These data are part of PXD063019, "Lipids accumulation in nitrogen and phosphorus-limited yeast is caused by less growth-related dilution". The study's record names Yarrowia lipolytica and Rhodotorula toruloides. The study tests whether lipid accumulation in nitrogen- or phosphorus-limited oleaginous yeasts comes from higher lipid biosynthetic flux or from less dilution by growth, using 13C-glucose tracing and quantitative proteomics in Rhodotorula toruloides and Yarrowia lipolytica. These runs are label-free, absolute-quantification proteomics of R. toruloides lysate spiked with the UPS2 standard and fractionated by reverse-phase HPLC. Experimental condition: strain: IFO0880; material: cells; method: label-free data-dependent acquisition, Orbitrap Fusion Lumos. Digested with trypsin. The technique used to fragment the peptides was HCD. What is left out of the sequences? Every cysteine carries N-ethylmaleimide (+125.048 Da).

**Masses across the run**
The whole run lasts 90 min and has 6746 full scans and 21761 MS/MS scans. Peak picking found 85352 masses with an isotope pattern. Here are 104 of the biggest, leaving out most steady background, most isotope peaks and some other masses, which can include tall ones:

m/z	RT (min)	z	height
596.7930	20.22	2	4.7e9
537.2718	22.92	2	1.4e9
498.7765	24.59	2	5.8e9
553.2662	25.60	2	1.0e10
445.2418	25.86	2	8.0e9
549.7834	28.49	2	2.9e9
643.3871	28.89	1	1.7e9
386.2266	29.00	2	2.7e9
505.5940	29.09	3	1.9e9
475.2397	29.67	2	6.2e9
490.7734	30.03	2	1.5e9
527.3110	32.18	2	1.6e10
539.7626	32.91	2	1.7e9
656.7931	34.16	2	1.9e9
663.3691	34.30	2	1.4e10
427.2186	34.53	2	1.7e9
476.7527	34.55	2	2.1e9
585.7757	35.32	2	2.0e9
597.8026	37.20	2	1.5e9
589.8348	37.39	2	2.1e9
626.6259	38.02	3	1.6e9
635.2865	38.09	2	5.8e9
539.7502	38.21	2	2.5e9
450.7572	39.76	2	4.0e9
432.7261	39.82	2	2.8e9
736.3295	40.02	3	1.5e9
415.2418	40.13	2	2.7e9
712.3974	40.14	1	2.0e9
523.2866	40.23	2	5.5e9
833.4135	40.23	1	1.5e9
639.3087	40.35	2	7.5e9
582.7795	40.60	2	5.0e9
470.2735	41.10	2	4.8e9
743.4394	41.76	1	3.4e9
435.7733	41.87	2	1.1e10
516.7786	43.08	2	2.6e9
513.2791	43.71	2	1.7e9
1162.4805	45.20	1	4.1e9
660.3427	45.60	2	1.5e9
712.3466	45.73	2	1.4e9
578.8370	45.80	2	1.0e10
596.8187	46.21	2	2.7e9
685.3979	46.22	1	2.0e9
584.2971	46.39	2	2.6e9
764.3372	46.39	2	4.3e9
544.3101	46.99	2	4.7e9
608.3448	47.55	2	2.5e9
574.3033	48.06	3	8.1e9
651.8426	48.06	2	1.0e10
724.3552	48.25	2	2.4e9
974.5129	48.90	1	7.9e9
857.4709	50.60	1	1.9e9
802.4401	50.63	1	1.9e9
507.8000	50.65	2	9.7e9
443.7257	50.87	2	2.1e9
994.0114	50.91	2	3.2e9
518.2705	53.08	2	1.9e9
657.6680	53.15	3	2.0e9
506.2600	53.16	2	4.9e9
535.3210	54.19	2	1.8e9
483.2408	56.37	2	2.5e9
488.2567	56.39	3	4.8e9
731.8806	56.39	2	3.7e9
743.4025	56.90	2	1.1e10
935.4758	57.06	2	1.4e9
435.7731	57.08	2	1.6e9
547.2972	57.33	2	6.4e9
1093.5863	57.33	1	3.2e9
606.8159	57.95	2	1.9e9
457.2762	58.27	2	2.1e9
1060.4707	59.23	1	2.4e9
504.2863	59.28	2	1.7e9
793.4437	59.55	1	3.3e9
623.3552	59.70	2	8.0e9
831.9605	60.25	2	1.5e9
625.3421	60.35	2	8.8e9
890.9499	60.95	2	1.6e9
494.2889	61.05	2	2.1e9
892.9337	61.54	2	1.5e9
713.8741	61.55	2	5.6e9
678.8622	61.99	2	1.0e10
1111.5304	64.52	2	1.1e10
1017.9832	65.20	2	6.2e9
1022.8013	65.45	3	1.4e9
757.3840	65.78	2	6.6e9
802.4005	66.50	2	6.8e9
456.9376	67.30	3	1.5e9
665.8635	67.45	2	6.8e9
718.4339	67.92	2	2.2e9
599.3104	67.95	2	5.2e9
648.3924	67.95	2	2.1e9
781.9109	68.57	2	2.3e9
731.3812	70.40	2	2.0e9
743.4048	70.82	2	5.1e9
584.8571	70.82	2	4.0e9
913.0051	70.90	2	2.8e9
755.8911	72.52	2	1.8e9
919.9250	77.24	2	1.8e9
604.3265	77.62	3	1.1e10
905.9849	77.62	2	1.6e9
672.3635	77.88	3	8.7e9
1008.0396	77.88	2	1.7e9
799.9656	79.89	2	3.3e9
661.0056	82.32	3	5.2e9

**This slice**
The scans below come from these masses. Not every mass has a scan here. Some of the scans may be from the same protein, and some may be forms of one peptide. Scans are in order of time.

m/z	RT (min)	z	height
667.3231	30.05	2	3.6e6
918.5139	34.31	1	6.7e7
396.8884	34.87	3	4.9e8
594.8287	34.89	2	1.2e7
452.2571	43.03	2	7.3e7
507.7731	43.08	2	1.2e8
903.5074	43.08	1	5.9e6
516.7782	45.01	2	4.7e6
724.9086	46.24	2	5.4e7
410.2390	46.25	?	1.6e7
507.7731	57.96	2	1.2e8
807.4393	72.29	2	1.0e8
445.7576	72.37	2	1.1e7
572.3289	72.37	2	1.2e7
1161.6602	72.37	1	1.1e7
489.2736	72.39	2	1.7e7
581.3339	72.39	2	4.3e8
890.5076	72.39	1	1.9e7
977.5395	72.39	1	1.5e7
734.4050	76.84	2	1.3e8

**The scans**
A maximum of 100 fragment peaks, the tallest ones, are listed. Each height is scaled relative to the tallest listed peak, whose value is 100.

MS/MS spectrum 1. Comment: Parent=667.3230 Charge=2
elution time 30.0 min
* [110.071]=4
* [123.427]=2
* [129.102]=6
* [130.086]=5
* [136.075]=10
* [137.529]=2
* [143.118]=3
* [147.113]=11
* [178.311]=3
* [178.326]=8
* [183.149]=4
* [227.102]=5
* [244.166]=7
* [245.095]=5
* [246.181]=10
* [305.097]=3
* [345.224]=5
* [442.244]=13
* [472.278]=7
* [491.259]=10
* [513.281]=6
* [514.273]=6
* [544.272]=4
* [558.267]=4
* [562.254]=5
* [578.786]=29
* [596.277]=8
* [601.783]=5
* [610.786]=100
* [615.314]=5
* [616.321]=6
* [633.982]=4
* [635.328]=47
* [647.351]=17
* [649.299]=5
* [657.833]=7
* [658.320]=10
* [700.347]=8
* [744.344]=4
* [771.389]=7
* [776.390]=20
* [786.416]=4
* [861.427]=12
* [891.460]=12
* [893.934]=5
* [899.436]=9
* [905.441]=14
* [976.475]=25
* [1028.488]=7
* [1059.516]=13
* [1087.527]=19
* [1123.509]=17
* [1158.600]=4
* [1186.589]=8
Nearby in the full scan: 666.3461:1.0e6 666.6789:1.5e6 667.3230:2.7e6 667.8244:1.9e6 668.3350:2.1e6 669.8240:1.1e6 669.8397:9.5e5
Suggested sequence: LPM[Oxidation]AEEGVSTGAR, firm, 99%
Matched peaks: 183.149 a2, 245.095 PM[Oxidation] internal, 491.259 y5, 558.267 b5, 562.254 y11(2+), 578.786 y12-CH4SO(2+), 601.783 y12-H2O(2+), 610.786 y12(2+), 635.328 prec-CH4SO(2+), 647.351 y7, 658.320 prec-H2O(2+), 776.390 y8, 905.441 y9, 976.475 y10, 1059.516 y11-CH4SO, 1123.509 y11

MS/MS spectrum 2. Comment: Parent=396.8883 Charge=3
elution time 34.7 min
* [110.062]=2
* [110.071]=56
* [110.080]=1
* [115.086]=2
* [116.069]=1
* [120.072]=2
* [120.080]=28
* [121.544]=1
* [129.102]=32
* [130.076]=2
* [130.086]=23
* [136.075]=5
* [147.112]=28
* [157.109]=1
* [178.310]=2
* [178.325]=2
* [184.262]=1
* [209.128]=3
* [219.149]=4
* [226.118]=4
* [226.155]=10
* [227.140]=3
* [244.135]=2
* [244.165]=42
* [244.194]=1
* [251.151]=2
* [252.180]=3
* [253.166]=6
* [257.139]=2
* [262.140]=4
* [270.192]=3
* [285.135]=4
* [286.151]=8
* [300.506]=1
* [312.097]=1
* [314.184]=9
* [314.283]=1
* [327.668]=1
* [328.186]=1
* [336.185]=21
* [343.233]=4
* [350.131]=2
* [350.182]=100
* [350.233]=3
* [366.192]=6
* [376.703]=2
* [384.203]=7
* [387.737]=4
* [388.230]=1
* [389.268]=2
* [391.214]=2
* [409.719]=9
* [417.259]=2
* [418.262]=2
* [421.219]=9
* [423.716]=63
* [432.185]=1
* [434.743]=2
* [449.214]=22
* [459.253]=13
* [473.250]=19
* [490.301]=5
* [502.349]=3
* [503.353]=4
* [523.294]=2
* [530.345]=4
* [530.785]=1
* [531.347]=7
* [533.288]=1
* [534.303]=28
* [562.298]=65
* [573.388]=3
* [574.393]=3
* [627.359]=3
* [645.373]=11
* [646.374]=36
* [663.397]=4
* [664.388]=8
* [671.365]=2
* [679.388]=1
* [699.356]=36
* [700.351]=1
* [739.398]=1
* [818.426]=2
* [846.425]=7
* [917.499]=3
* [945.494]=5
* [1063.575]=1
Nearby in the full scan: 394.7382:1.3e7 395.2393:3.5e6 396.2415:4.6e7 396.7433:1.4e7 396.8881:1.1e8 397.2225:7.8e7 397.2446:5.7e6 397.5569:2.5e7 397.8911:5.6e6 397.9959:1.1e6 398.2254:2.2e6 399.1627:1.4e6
Suggested sequence: REYLHFVPK, firm, 99%
Matched peaks: 110.071 imm(H), 120.080 imm(F), 129.102 y1-H2O, 130.086 y1-NH3, 136.075 imm(Y), 147.112 y1, 226.155 y2-H2O, 227.140 y2-NH3, 244.165 y2, 251.151 LH internal, 257.139 HF-CO internal, 285.135 HF internal, 286.151 b2, 314.184 y5(2+), 343.233 y3, 350.182 b5(2+), 384.203 HFV internal, 391.214 prec-NH3(3+), 421.219 a3, 423.716 b6(2+), 432.185 b3-NH3, 449.214 b3, 473.250 b7(2+), 490.301 y4, 534.303 a4, 562.298 b4, 627.359 y5, 671.365 a5, 699.356 b5, 818.426 a6, 846.425 b6, 917.499 a7, 945.494 b7

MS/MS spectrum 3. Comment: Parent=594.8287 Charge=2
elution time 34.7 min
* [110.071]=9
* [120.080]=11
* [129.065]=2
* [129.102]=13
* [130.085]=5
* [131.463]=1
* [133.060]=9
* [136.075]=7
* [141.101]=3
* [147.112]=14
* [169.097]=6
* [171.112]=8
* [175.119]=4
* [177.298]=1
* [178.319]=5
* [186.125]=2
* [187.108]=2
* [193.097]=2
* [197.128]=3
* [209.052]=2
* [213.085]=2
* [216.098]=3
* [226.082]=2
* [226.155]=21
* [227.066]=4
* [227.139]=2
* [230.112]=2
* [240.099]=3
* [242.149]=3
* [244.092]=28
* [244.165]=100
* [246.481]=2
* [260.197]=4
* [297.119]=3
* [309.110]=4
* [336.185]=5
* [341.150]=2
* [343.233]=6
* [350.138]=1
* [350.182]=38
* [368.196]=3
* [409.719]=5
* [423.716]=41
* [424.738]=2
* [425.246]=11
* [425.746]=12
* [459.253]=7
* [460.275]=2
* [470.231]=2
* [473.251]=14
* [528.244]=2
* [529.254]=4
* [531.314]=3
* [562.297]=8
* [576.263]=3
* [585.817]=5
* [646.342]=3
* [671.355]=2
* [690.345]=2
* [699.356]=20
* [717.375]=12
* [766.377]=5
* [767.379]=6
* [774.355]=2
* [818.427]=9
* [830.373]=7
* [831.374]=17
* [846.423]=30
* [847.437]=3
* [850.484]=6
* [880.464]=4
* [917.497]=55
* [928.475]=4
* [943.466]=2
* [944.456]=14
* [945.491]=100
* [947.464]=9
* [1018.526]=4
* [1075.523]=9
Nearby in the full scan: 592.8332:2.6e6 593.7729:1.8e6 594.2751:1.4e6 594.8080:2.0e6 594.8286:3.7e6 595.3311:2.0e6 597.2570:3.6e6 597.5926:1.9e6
Same neutral mass as scan 2, at another charge and at about the same time. Recurring here: scan 2's b5(2+), b6, b6(2+), b7, b7(2+), y1, y2 and y3.
Suggested sequence: REYLHFVPK, good, 95%
Matched peaks: 110.071 imm(H), 120.080 imm(F), 129.102 y1-H2O, 130.085 y1-NH3, 136.075 imm(Y), 147.112 y1, 197.128 VP internal, 226.155 y2-H2O, 227.139 y2-NH3, 244.165 y2, 343.233 y3, 350.182 b5(2+), 423.716 b6(2+), 473.251 b7(2+), 562.297 b4, 585.817 prec-H2O(2+), 699.356 b5, 818.427 a6, 846.423 b6, 917.497 a7, 928.475 b7-NH3, 945.491 b7

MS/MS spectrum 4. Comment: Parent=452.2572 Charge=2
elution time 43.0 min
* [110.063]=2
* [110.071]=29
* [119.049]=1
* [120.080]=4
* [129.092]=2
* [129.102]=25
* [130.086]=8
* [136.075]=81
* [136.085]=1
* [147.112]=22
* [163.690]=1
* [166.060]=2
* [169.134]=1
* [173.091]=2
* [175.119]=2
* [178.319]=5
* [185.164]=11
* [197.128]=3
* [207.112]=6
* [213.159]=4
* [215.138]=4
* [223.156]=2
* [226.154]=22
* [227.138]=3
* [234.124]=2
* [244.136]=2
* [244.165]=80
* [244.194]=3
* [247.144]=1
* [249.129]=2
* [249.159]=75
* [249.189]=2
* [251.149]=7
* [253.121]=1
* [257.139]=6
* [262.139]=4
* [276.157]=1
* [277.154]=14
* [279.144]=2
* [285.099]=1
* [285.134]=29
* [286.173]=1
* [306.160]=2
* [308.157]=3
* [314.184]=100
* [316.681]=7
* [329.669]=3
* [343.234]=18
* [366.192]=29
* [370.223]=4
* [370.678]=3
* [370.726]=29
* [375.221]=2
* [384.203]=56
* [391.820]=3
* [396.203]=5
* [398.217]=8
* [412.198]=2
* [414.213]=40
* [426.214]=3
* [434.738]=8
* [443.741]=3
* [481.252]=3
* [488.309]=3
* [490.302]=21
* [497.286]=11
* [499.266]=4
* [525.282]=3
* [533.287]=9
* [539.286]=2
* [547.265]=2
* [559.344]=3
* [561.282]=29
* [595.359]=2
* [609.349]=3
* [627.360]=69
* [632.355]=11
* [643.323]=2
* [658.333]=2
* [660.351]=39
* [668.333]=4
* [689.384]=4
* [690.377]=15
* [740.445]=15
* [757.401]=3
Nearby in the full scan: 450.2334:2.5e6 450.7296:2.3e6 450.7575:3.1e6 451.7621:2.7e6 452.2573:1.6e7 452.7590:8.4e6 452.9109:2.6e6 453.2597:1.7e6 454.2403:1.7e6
Against scan 3, the neutral mass is about 285.14 Da lighter. Recurring here: scan 3's y1, y2 and y3. Moved by the same mass: that scan's b4 to 277.154 (b2 here), b5 to 414.213 (b3 here), b6 to 561.282 (b4 here), b7 to 660.351 (b5 here).
Suggested sequence: YLHFVPK, firm, 99%
Matched peaks: 110.071 imm(H), 120.080 imm(F), 129.102 y1-H2O, 130.086 y1-NH3, 136.075 imm(Y), 147.112 y1, 169.134 VP-CO internal, 197.128 VP internal, 223.156 LH-CO internal, 226.154 y2-H2O, 227.138 y2-NH3, 244.165 y2, 247.144 FV internal, 249.159 a2, 251.149 LH internal, 257.139 HF-CO internal, 277.154 b2, 285.134 HF internal, 314.184 y5(2+), 343.234 y3, 370.726 y6(2+), 384.203 HFV internal, 396.203 b3-H2O, 398.217 LHF internal, 414.213 b3, 443.741 prec-NH3(2+), 481.252 HFVP internal, 490.302 y4, 497.286 LHFV internal, 533.287 a4, 561.282 b4, 627.360 y5, 632.355 a5, 660.351 b5, 740.445 y6, 757.401 b6

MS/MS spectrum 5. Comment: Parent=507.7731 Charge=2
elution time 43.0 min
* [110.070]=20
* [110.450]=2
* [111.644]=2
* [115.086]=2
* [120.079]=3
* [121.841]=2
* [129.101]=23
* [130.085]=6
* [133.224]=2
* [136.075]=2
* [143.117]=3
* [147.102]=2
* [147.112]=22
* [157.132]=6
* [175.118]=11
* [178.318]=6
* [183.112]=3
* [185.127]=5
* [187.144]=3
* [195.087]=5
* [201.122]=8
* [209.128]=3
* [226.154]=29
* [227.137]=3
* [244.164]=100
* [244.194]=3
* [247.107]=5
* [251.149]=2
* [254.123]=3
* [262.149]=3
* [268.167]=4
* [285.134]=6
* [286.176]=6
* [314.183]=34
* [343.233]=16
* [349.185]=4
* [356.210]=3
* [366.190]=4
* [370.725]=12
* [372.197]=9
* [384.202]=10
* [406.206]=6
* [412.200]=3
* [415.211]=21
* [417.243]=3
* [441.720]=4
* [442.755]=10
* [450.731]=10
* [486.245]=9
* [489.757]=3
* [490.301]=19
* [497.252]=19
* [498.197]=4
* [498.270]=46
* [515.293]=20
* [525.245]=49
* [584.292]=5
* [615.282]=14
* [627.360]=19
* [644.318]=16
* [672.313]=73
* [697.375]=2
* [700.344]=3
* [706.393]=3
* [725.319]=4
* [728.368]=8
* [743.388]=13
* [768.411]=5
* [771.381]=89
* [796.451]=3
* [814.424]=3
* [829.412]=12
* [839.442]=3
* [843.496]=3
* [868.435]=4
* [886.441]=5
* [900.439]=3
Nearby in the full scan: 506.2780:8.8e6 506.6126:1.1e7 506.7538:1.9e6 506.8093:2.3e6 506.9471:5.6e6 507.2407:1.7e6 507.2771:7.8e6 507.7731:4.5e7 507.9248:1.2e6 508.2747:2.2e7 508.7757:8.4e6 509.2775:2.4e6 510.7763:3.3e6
Against scan 4, the neutral mass is about 111.03 Da heavier. Recurring here: that scan's y1, y2, y3, y4, y5, y5(2+) and y6(2+). Moved by the same mass: scan 4's b3 to 525.245 (b4 here), b4 to 672.313 (b5 here), b5 to 771.381 (b6 here), b6 to 868.435 (b7 here).
Suggested sequence: [Glu->pyro-Glu]-EYLHFVPK, fair, 75%
Matched peaks: 110.070 imm(H), 120.079 imm(F), 129.101 y1-H2O, 130.085 y1-NH3, 136.075 imm(Y), 147.112 y1, 226.154 y2-H2O, 227.137 y2-NH3, 244.164 y2, 247.107 a2, 251.149 LH internal, 254.123 b4-H2O(2+), 285.134 HF internal, 314.183 y5(2+), 343.233 y3, 370.725 y6(2+), 384.202 HFV internal, 490.301 y4, 497.252 a4, 525.245 b4, 627.360 y5, 644.318 a5, 672.313 b5, 743.388 a6, 771.381 b6, 868.435 b7

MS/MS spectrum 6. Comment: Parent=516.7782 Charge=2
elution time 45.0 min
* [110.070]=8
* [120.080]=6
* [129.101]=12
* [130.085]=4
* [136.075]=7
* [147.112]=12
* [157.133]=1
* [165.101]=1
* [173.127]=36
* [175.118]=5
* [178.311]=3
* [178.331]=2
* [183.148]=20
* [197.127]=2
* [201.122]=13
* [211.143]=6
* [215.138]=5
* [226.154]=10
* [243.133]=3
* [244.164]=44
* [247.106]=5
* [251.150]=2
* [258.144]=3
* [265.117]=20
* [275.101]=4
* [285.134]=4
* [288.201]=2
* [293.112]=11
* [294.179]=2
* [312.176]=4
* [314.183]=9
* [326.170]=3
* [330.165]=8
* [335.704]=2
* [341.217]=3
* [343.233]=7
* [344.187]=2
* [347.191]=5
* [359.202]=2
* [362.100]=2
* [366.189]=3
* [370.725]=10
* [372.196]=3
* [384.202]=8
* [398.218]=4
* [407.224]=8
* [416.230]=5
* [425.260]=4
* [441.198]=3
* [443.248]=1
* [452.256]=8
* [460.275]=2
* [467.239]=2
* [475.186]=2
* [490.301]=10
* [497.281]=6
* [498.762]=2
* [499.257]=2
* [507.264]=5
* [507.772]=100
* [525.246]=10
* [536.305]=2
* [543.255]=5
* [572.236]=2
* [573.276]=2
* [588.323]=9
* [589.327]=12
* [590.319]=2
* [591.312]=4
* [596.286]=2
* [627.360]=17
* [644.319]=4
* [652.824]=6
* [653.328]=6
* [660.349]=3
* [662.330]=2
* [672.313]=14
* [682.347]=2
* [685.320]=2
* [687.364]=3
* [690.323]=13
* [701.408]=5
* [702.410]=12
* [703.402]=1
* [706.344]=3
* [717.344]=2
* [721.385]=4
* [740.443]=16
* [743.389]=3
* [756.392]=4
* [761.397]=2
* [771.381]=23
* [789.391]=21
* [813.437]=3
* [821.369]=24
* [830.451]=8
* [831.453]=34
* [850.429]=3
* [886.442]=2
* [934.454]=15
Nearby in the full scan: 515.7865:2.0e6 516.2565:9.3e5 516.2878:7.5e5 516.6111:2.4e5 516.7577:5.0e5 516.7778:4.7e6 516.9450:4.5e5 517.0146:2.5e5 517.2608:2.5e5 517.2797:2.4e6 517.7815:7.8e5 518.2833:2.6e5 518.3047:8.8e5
Against scan 4, this peptide measures about 129.04 Da heavier. The peaks in common include that scan's y1, y2, y3, y4, y5, y5(2+), y6 and y6(2+). Shifted by that mass: scan 4's b3 to 543.255 (b4 here), b4 to 690.323 (b5 here), b5 to 789.391 (b6 here), b6 to 886.442 (b7 here).
Suggested sequence: EYLHFVPK, firm, 99%
Matched peaks: 110.070 imm(H), 120.080 imm(F), 129.101 y1-H2O, 130.085 y1-NH3, 136.075 imm(Y), 147.112 y1, 197.127 VP internal, 226.154 y2-H2O, 244.164 y2, 251.150 LH internal, 265.117 a2, 275.101 b2-H2O, 285.134 HF internal, 293.112 b2, 314.183 y5(2+), 343.233 y3, 370.725 y6(2+), 384.202 HFV internal, 398.218 LHF internal, 452.256 y7(2+), 490.301 y4, 507.772 prec-H2O(2+), 525.246 b4-H2O, 543.255 b4, 627.360 y5, 662.330 a5, 672.313 b5-H2O, 690.323 b5, 740.443 y6, 761.397 a6, 771.381 b6-H2O, 789.391 b6, 886.442 b7
Apparently also in the isolation window: SIEIYLHR/2 at m/z 515.79, with 175.118 y1, 201.122 b2, 312.176 y2, 330.165 b3, 425.260 y3, 443.248 b4, 588.323 y4, 701.408 y5, 830.451 y6

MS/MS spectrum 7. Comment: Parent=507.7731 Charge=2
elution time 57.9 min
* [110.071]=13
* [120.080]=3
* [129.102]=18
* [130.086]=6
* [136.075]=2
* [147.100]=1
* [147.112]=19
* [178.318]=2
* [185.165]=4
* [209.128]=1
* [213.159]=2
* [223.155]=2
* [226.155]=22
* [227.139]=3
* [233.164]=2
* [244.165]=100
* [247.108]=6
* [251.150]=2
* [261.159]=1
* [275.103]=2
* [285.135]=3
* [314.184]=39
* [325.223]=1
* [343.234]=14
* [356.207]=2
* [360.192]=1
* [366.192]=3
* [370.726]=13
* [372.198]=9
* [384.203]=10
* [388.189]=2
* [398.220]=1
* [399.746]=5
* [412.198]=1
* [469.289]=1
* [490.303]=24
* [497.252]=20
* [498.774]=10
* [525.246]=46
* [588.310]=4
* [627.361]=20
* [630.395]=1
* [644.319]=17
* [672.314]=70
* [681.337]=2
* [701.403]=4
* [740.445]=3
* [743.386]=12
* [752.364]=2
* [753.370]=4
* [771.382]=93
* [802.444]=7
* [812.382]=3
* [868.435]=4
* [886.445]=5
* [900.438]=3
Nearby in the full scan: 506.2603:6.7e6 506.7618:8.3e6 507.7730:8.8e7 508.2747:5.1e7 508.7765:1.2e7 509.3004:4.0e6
Compared with scan 6, this peptide measures about 18.01 Da lighter. Recurring here: that scan's y1, y2, y3, y4, y5, y5(2+), y6 and y6(2+). Shifted by that mass: scan 6's b2 to 275.103, b4 to 525.246, b5 to 672.314, b6 to 771.382, b7 to 868.435.
Suggested sequence: [Glu->pyro-Glu]-EYLHFVPK, fair, 75%
Matched peaks: 110.071 imm(H), 120.080 imm(F), 129.102 y1-H2O, 130.086 y1-NH3, 136.075 imm(Y), 147.112 y1, 223.155 LH-CO internal, 226.155 y2-H2O, 227.139 y2-NH3, 244.165 y2, 247.108 a2, 251.150 LH internal, 275.103 b2, 285.135 HF internal, 314.184 y5(2+), 325.223 y3-H2O, 343.234 y3, 360.192 a3, 370.726 y6(2+), 384.203 HFV internal, 388.189 b3, 398.220 LHF internal, 490.303 y4, 497.252 a4, 498.774 prec-H2O(2+), 525.246 b4, 627.361 y5, 644.319 a5, 672.314 b5, 740.445 y6, 743.386 a6, 753.370 b6-H2O, 771.382 b6, 868.435 b7

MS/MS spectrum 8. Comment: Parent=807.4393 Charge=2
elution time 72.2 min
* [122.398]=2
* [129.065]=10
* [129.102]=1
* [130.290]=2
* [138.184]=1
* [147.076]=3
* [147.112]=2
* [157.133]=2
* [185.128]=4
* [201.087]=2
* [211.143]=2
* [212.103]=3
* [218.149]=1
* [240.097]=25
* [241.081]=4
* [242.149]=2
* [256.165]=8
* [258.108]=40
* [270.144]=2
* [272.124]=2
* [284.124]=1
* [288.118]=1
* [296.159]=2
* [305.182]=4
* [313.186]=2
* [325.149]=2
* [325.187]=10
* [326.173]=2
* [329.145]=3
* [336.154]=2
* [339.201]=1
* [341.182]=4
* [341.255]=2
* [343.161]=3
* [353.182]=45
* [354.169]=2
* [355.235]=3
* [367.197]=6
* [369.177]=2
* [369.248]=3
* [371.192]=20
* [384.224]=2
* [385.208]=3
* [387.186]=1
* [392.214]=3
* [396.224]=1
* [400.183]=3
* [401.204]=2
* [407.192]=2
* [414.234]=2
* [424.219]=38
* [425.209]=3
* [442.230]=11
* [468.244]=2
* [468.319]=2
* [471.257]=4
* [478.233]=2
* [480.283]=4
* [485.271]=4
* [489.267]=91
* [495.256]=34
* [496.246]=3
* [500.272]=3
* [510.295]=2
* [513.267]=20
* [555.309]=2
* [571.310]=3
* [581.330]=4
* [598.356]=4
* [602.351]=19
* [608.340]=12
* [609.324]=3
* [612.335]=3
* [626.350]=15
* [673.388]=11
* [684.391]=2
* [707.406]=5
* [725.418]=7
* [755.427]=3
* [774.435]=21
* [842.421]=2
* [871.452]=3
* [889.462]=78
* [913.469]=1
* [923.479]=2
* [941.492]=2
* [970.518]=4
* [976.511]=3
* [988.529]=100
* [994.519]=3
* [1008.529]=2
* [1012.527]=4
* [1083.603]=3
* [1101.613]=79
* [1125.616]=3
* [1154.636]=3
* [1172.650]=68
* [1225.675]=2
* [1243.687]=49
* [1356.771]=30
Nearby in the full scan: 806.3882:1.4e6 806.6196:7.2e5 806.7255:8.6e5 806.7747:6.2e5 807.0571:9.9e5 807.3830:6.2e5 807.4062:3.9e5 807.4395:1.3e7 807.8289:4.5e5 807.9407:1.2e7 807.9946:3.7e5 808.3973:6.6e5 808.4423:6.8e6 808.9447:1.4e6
Suggested sequence: EQLAALVDTALPSSAK, firm, 99%
Matched peaks: 129.102 y1-H2O, 147.112 y1, 157.133 LA-CO internal, 185.128 LA internal, 211.143 LP internal, 218.149 y2, 240.097 b2-H2O, 241.081 b2-NH3, 242.149 QL internal, 256.165 LAA internal, 258.108 b2, 272.124 PSS internal, 288.118 DTA internal, 305.182 y3, 313.186 QLA internal, 343.161 PSSA internal, 353.182 b3-H2O, 354.169 b3-NH3, 355.235 AALV internal, 369.248 LAAL internal, 371.192 b3, 384.224 QLAA internal, 385.208 LPSS internal, 387.186 VDTA internal, 392.214 y4, 401.204 DTAL internal, 414.234 a4, 424.219 b4-H2O, 442.230 b4, 471.257 y5-H2O, 485.271 a5, 489.267 y5, 495.256 b5-H2O, 513.267 b5, 598.356 a6, 602.351 y6, 608.340 b6-H2O, 609.324 b6-NH3, 626.350 b6, 673.388 y7, 707.406 b7-H2O, 725.418 b7, 774.435 y8, 871.452 y9-H2O, 889.462 y9, 923.479 b9-H2O, 941.492 b9, 970.518 y10-H2O, 988.529 y10, 994.519 b10-H2O, 1012.527 b10, 1083.603 y11-H2O, 1101.613 y11, 1125.616 b11, 1154.636 y12-H2O, 1172.650 y12, 1225.675 y13-H2O, 1243.687 y13, 1356.771 y14

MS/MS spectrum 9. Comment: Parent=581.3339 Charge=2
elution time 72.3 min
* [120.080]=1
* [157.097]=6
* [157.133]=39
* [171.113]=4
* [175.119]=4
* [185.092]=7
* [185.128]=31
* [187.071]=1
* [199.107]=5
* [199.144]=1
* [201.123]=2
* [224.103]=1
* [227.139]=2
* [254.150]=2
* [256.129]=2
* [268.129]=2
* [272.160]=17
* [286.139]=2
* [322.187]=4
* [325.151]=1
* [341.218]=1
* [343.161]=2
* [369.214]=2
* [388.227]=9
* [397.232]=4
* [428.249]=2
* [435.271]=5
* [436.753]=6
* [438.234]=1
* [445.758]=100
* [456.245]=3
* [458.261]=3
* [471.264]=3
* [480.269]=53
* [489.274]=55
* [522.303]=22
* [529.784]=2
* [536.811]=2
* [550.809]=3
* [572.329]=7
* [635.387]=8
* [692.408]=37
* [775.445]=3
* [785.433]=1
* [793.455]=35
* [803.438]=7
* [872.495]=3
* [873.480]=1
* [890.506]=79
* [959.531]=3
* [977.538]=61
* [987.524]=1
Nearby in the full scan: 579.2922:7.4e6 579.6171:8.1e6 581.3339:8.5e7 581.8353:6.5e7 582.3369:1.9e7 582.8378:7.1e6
Suggested sequence: ALSPTGLSLFR, firm, 99%
Matched peaks: 120.080 imm(F), 157.097 SP-CO internal, 157.133 a2, 171.113 GL internal, 175.119 y1, 185.092 SP internal, 185.128 b2, 199.107 PT internal, 201.123 LS internal, 254.150 b3-H2O, 256.129 PTG internal, 268.129 SPT-H2O internal, 272.160 b3, 286.139 SPT internal, 322.187 y2, 341.218 a4, 343.161 SPTG internal, 369.214 b4, 388.227 y7-H2O(2+), 397.232 y7(2+), 435.271 y3, 436.753 y8-H2O(2+), 445.758 y8(2+), 456.245 PTGLS internal, 480.269 y9-H2O(2+), 489.274 y9(2+), 522.303 y4, 536.811 y10-H2O(2+), 572.329 prec-H2O(2+), 635.387 y5, 692.408 y6, 775.445 y7-H2O, 793.455 y7, 872.495 y8-H2O, 873.480 y8-NH3, 890.506 y8, 959.531 y9-H2O, 977.538 y9

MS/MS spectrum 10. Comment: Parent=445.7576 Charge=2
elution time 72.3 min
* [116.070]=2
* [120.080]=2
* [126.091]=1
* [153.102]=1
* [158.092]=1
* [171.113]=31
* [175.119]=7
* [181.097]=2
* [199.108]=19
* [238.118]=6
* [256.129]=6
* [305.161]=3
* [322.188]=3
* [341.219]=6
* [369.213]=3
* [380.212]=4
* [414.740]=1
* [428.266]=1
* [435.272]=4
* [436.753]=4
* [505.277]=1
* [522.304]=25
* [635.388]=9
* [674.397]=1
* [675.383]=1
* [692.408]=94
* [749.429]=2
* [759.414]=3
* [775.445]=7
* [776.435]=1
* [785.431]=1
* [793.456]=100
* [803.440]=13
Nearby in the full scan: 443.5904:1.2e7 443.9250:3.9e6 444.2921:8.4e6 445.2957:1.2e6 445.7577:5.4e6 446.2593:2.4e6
Relative to scan 9, this peptide measures about 271.15 Da lighter. The two peak together, so the shorter may have broken off the longer in the ion source. The peaks in common include scan 9's y1, y2, y3, y4, y5, y6 and y7.
Suggested sequence: PTGLSLFR, firm, 99%
Matched peaks: 120.080 imm(F), 158.092 y1-NH3, 171.113 a2, 175.119 y1, 181.097 b2-H2O, 199.108 b2, 238.118 b3-H2O, 256.129 b3, 305.161 y2-NH3, 322.188 y2, 341.219 a4, 369.213 b4, 435.272 y3, 436.753 prec-H2O(2+), 505.277 y4-NH3, 522.304 y4, 635.388 y5, 674.397 y6-H2O, 675.383 y6-NH3, 692.408 y6, 775.445 y7-H2O, 776.435 y7-NH3, 793.456 y7

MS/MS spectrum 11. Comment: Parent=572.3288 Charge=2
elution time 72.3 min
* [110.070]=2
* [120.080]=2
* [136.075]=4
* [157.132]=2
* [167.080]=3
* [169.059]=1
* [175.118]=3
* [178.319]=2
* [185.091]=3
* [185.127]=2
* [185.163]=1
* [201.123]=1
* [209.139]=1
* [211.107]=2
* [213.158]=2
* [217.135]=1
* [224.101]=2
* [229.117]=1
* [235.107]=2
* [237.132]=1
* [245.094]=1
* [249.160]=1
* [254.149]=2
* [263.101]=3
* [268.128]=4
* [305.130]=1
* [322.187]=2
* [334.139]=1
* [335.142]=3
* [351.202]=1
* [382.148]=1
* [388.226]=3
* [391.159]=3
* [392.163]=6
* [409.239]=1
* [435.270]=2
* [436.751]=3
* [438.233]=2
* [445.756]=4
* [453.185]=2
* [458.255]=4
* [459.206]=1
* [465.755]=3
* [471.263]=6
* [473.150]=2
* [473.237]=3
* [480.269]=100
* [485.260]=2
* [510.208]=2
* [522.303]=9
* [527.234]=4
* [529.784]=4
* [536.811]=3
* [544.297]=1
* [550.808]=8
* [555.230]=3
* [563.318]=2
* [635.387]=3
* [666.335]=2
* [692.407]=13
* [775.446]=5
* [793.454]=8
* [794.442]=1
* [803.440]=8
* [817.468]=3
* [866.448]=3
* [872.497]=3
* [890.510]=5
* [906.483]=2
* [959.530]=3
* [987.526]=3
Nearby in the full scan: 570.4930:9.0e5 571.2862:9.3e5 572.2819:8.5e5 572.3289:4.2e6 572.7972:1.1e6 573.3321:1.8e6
Compared with scan 9, this peptide measures about 18.01 Da lighter. Recurring here: that scan's y2, y3, y4, y5, y6, y7, y8 and y8(2+). Moved by the same mass, divided by the ion's charge: that scan's b3 to 254.149, b4 to 351.202, y9 to 959.530, y9(2+) to 480.269.
Suggested sequence: ALS[Dehydrated]PTGLSLFR, good, 90%
Matched peaks: 120.080 imm(F), 157.132 a2, 167.080 S[Dehydrated]P internal, 175.118 y1, 185.127 b2, 201.123 LS internal, 254.149 b3, 268.128 S[Dehydrated]PT internal, 322.187 y2, 351.202 b4, 388.226 y7-H2O(2+), 435.270 y3, 436.751 y8-H2O(2+), 445.756 y8(2+), 471.263 y9-H2O(2+), 480.269 y9(2+), 522.303 y4, 536.811 y10(2+), 563.318 prec-H2O(2+), 635.387 y5, 692.407 y6, 775.446 y7-H2O, 793.454 y7, 872.497 y8-H2O, 890.510 y8, 959.530 y9

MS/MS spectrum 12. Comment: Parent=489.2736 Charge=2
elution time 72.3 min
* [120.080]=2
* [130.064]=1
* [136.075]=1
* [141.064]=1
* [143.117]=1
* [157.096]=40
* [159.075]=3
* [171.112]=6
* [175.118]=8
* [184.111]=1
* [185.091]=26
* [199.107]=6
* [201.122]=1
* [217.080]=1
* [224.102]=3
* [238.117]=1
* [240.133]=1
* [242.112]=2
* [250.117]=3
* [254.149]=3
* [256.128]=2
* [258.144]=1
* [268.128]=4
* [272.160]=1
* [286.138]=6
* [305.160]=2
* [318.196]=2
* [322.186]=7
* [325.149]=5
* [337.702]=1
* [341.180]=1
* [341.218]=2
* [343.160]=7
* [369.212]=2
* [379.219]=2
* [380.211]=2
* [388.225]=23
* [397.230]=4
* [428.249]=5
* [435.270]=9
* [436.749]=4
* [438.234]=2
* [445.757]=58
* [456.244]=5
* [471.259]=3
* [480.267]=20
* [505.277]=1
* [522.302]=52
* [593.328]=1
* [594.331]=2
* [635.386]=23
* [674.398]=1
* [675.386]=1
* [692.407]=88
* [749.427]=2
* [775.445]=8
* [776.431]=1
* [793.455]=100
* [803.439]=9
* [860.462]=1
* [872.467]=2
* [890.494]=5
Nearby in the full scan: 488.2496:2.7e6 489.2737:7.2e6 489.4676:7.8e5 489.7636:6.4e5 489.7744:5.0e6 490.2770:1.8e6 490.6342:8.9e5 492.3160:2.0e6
Relative to scan 10, the neutral mass is about 87.03 Da heavier. The two peak together, so the shorter may have broken off the longer in the ion source. The peaks in common include scan 10's y1, y2, y3, y4, y5, y6 and y7. Moved by the same mass: scan 10's b2 to 286.138 (b3 here), b3 to 343.160 (b4 here), b4 to 456.244 (b5 here).
Suggested sequence: SPTGLSLFR, firm, 99%
Matched peaks: 120.080 imm(F), 141.064 TG-H2O internal, 143.117 GL-CO internal, 157.096 a2, 159.075 TG internal, 171.112 GL internal, 175.118 y1, 185.091 b2, 199.107 PT internal, 201.122 LS internal, 238.117 PTG-H2O internal, 254.149 TGL-H2O internal, 256.128 PTG internal, 258.144 a3, 268.128 b3-H2O, 272.160 TGL internal, 286.138 b3, 305.160 y2-NH3, 318.196 y5(2+), 322.186 y2, 325.149 b4-H2O, 337.702 y6-H2O(2+), 343.160 b4, 369.212 PTGL internal, 388.225 y7-H2O(2+), 397.230 y7(2+), 428.249 a5, 435.270 y3, 436.749 y8-H2O(2+), 438.234 b5-H2O, 445.757 y8(2+), 456.244 b5, 480.267 prec-H2O(2+), 505.277 y4-NH3, 522.302 y4, 635.386 y5, 674.398 y6-H2O, 675.386 y6-NH3, 692.407 y6, 775.445 y7-H2O, 776.431 y7-NH3, 793.455 y7

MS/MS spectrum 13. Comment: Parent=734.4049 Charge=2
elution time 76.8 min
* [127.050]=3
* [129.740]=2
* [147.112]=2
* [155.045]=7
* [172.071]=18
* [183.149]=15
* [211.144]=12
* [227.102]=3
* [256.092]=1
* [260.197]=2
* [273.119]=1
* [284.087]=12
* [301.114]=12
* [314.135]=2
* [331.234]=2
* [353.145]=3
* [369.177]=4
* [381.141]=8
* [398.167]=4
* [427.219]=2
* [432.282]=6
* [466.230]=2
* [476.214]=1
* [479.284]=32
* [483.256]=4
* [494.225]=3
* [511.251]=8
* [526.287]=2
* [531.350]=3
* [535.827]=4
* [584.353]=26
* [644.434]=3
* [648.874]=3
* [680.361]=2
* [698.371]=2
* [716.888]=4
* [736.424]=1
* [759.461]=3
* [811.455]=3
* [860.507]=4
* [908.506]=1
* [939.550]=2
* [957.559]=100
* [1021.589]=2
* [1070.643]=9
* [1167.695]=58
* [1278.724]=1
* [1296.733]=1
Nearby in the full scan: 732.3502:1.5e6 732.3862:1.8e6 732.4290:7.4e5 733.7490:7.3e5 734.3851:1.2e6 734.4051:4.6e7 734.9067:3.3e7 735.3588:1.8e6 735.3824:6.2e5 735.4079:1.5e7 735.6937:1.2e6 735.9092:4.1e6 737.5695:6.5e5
Suggested sequence: GNEPLPTDLVTALK, firm, 99%
Matched peaks: 147.112 y1, 155.045 b2-NH3, 172.071 b2, 183.149 PL-CO internal, 211.144 PL internal, 227.102 EP internal, 260.197 y2, 273.119 a3, 284.087 b3-NH3, 301.114 b3, 314.135 PTD internal, 331.234 y3, 381.141 b4-NH3, 398.167 b4, 427.219 LPTD internal, 432.282 y4, 479.284 y9(2+), 483.256 a5, 494.225 b5-NH3, 511.251 b5, 526.287 PTDLV internal, 531.350 y5, 535.827 y10(2+), 584.353 y11(2+), 644.434 y6, 648.874 y12(2+), 759.461 y7, 860.507 y8, 939.550 y9-H2O, 957.559 y9, 1070.643 y10, 1167.695 y11, 1278.724 y12-H2O, 1296.733 y12

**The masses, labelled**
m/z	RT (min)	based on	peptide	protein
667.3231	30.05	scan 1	LPM[Oxidation]AEEGVSTGAR	Small-subunit processome (A0A2T0AAR3)
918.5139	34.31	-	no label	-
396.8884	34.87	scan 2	REYLHFVPK	Small ribosomal subunit protein uS17 (A0A2T0AA83)
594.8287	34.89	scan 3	REYLHFVPK	Small ribosomal subunit protein uS17 (A0A2T0AA83)
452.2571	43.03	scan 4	YLHFVPK	Small ribosomal subunit protein uS17 (A0A2T0AA83)
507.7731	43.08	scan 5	[Glu->pyro-Glu]-EYLHFVPK (uncertain)	Small ribosomal subunit protein uS17 (A0A2T0AA83), if the peptide is right
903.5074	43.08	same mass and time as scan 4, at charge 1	YLHFVPK	Small ribosomal subunit protein uS17 (A0A2T0AA83)
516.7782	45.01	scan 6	EYLHFVPK	Small ribosomal subunit protein uS17 (A0A2T0AA83)
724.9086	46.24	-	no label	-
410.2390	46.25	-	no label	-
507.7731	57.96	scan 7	[Glu->pyro-Glu]-EYLHFVPK (uncertain)	Small ribosomal subunit protein uS17 (A0A2T0AA83), if the peptide is right
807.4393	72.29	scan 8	EQLAALVDTALPSSAK	Small-subunit processome (A0A2T0AAR3)
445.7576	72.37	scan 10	PTGLSLFR	histidinol-phosphate transaminase (A0A0K3CB42)
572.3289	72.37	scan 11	ALS[Dehydrated]PTGLSLFR	histidinol-phosphate transaminase (A0A0K3CB42)
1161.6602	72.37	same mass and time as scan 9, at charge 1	ALSPTGLSLFR	histidinol-phosphate transaminase (A0A0K3CB42)
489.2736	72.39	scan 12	SPTGLSLFR	histidinol-phosphate transaminase (A0A0K3CB42)
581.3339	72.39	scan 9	ALSPTGLSLFR	histidinol-phosphate transaminase (A0A0K3CB42)
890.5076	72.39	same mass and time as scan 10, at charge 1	PTGLSLFR	histidinol-phosphate transaminase (A0A0K3CB42)
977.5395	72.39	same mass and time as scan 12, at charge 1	SPTGLSLFR	histidinol-phosphate transaminase (A0A0K3CB42)
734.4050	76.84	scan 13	GNEPLPTDLVTALK	Small-subunit processome (A0A2T0AAR3)

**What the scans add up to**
- Scans 1, 8 and 13: 3 peptides of Small-subunit processome (AAT19DRAFT_14127, A0A2T0AAR3). These scans cover residues 84-97, 120-135 and 322-334 of its 344 residues.
- Scans 2, 3, 4 and 6: 3 peptides of Small ribosomal subunit protein uS17 (AAT19DRAFT_13898, A0A2T0AA83). These scans cover residues 88-96 of its 173 residues. Scans 5 and 7 may belong here too.
- Scans 9, 10, 11 and 12: 3 peptides of histidinol-phosphate transaminase (FGENESH: predicted gene_3.420, A0A0K3CB42). These scans cover residues 292-302 of its 403 residues.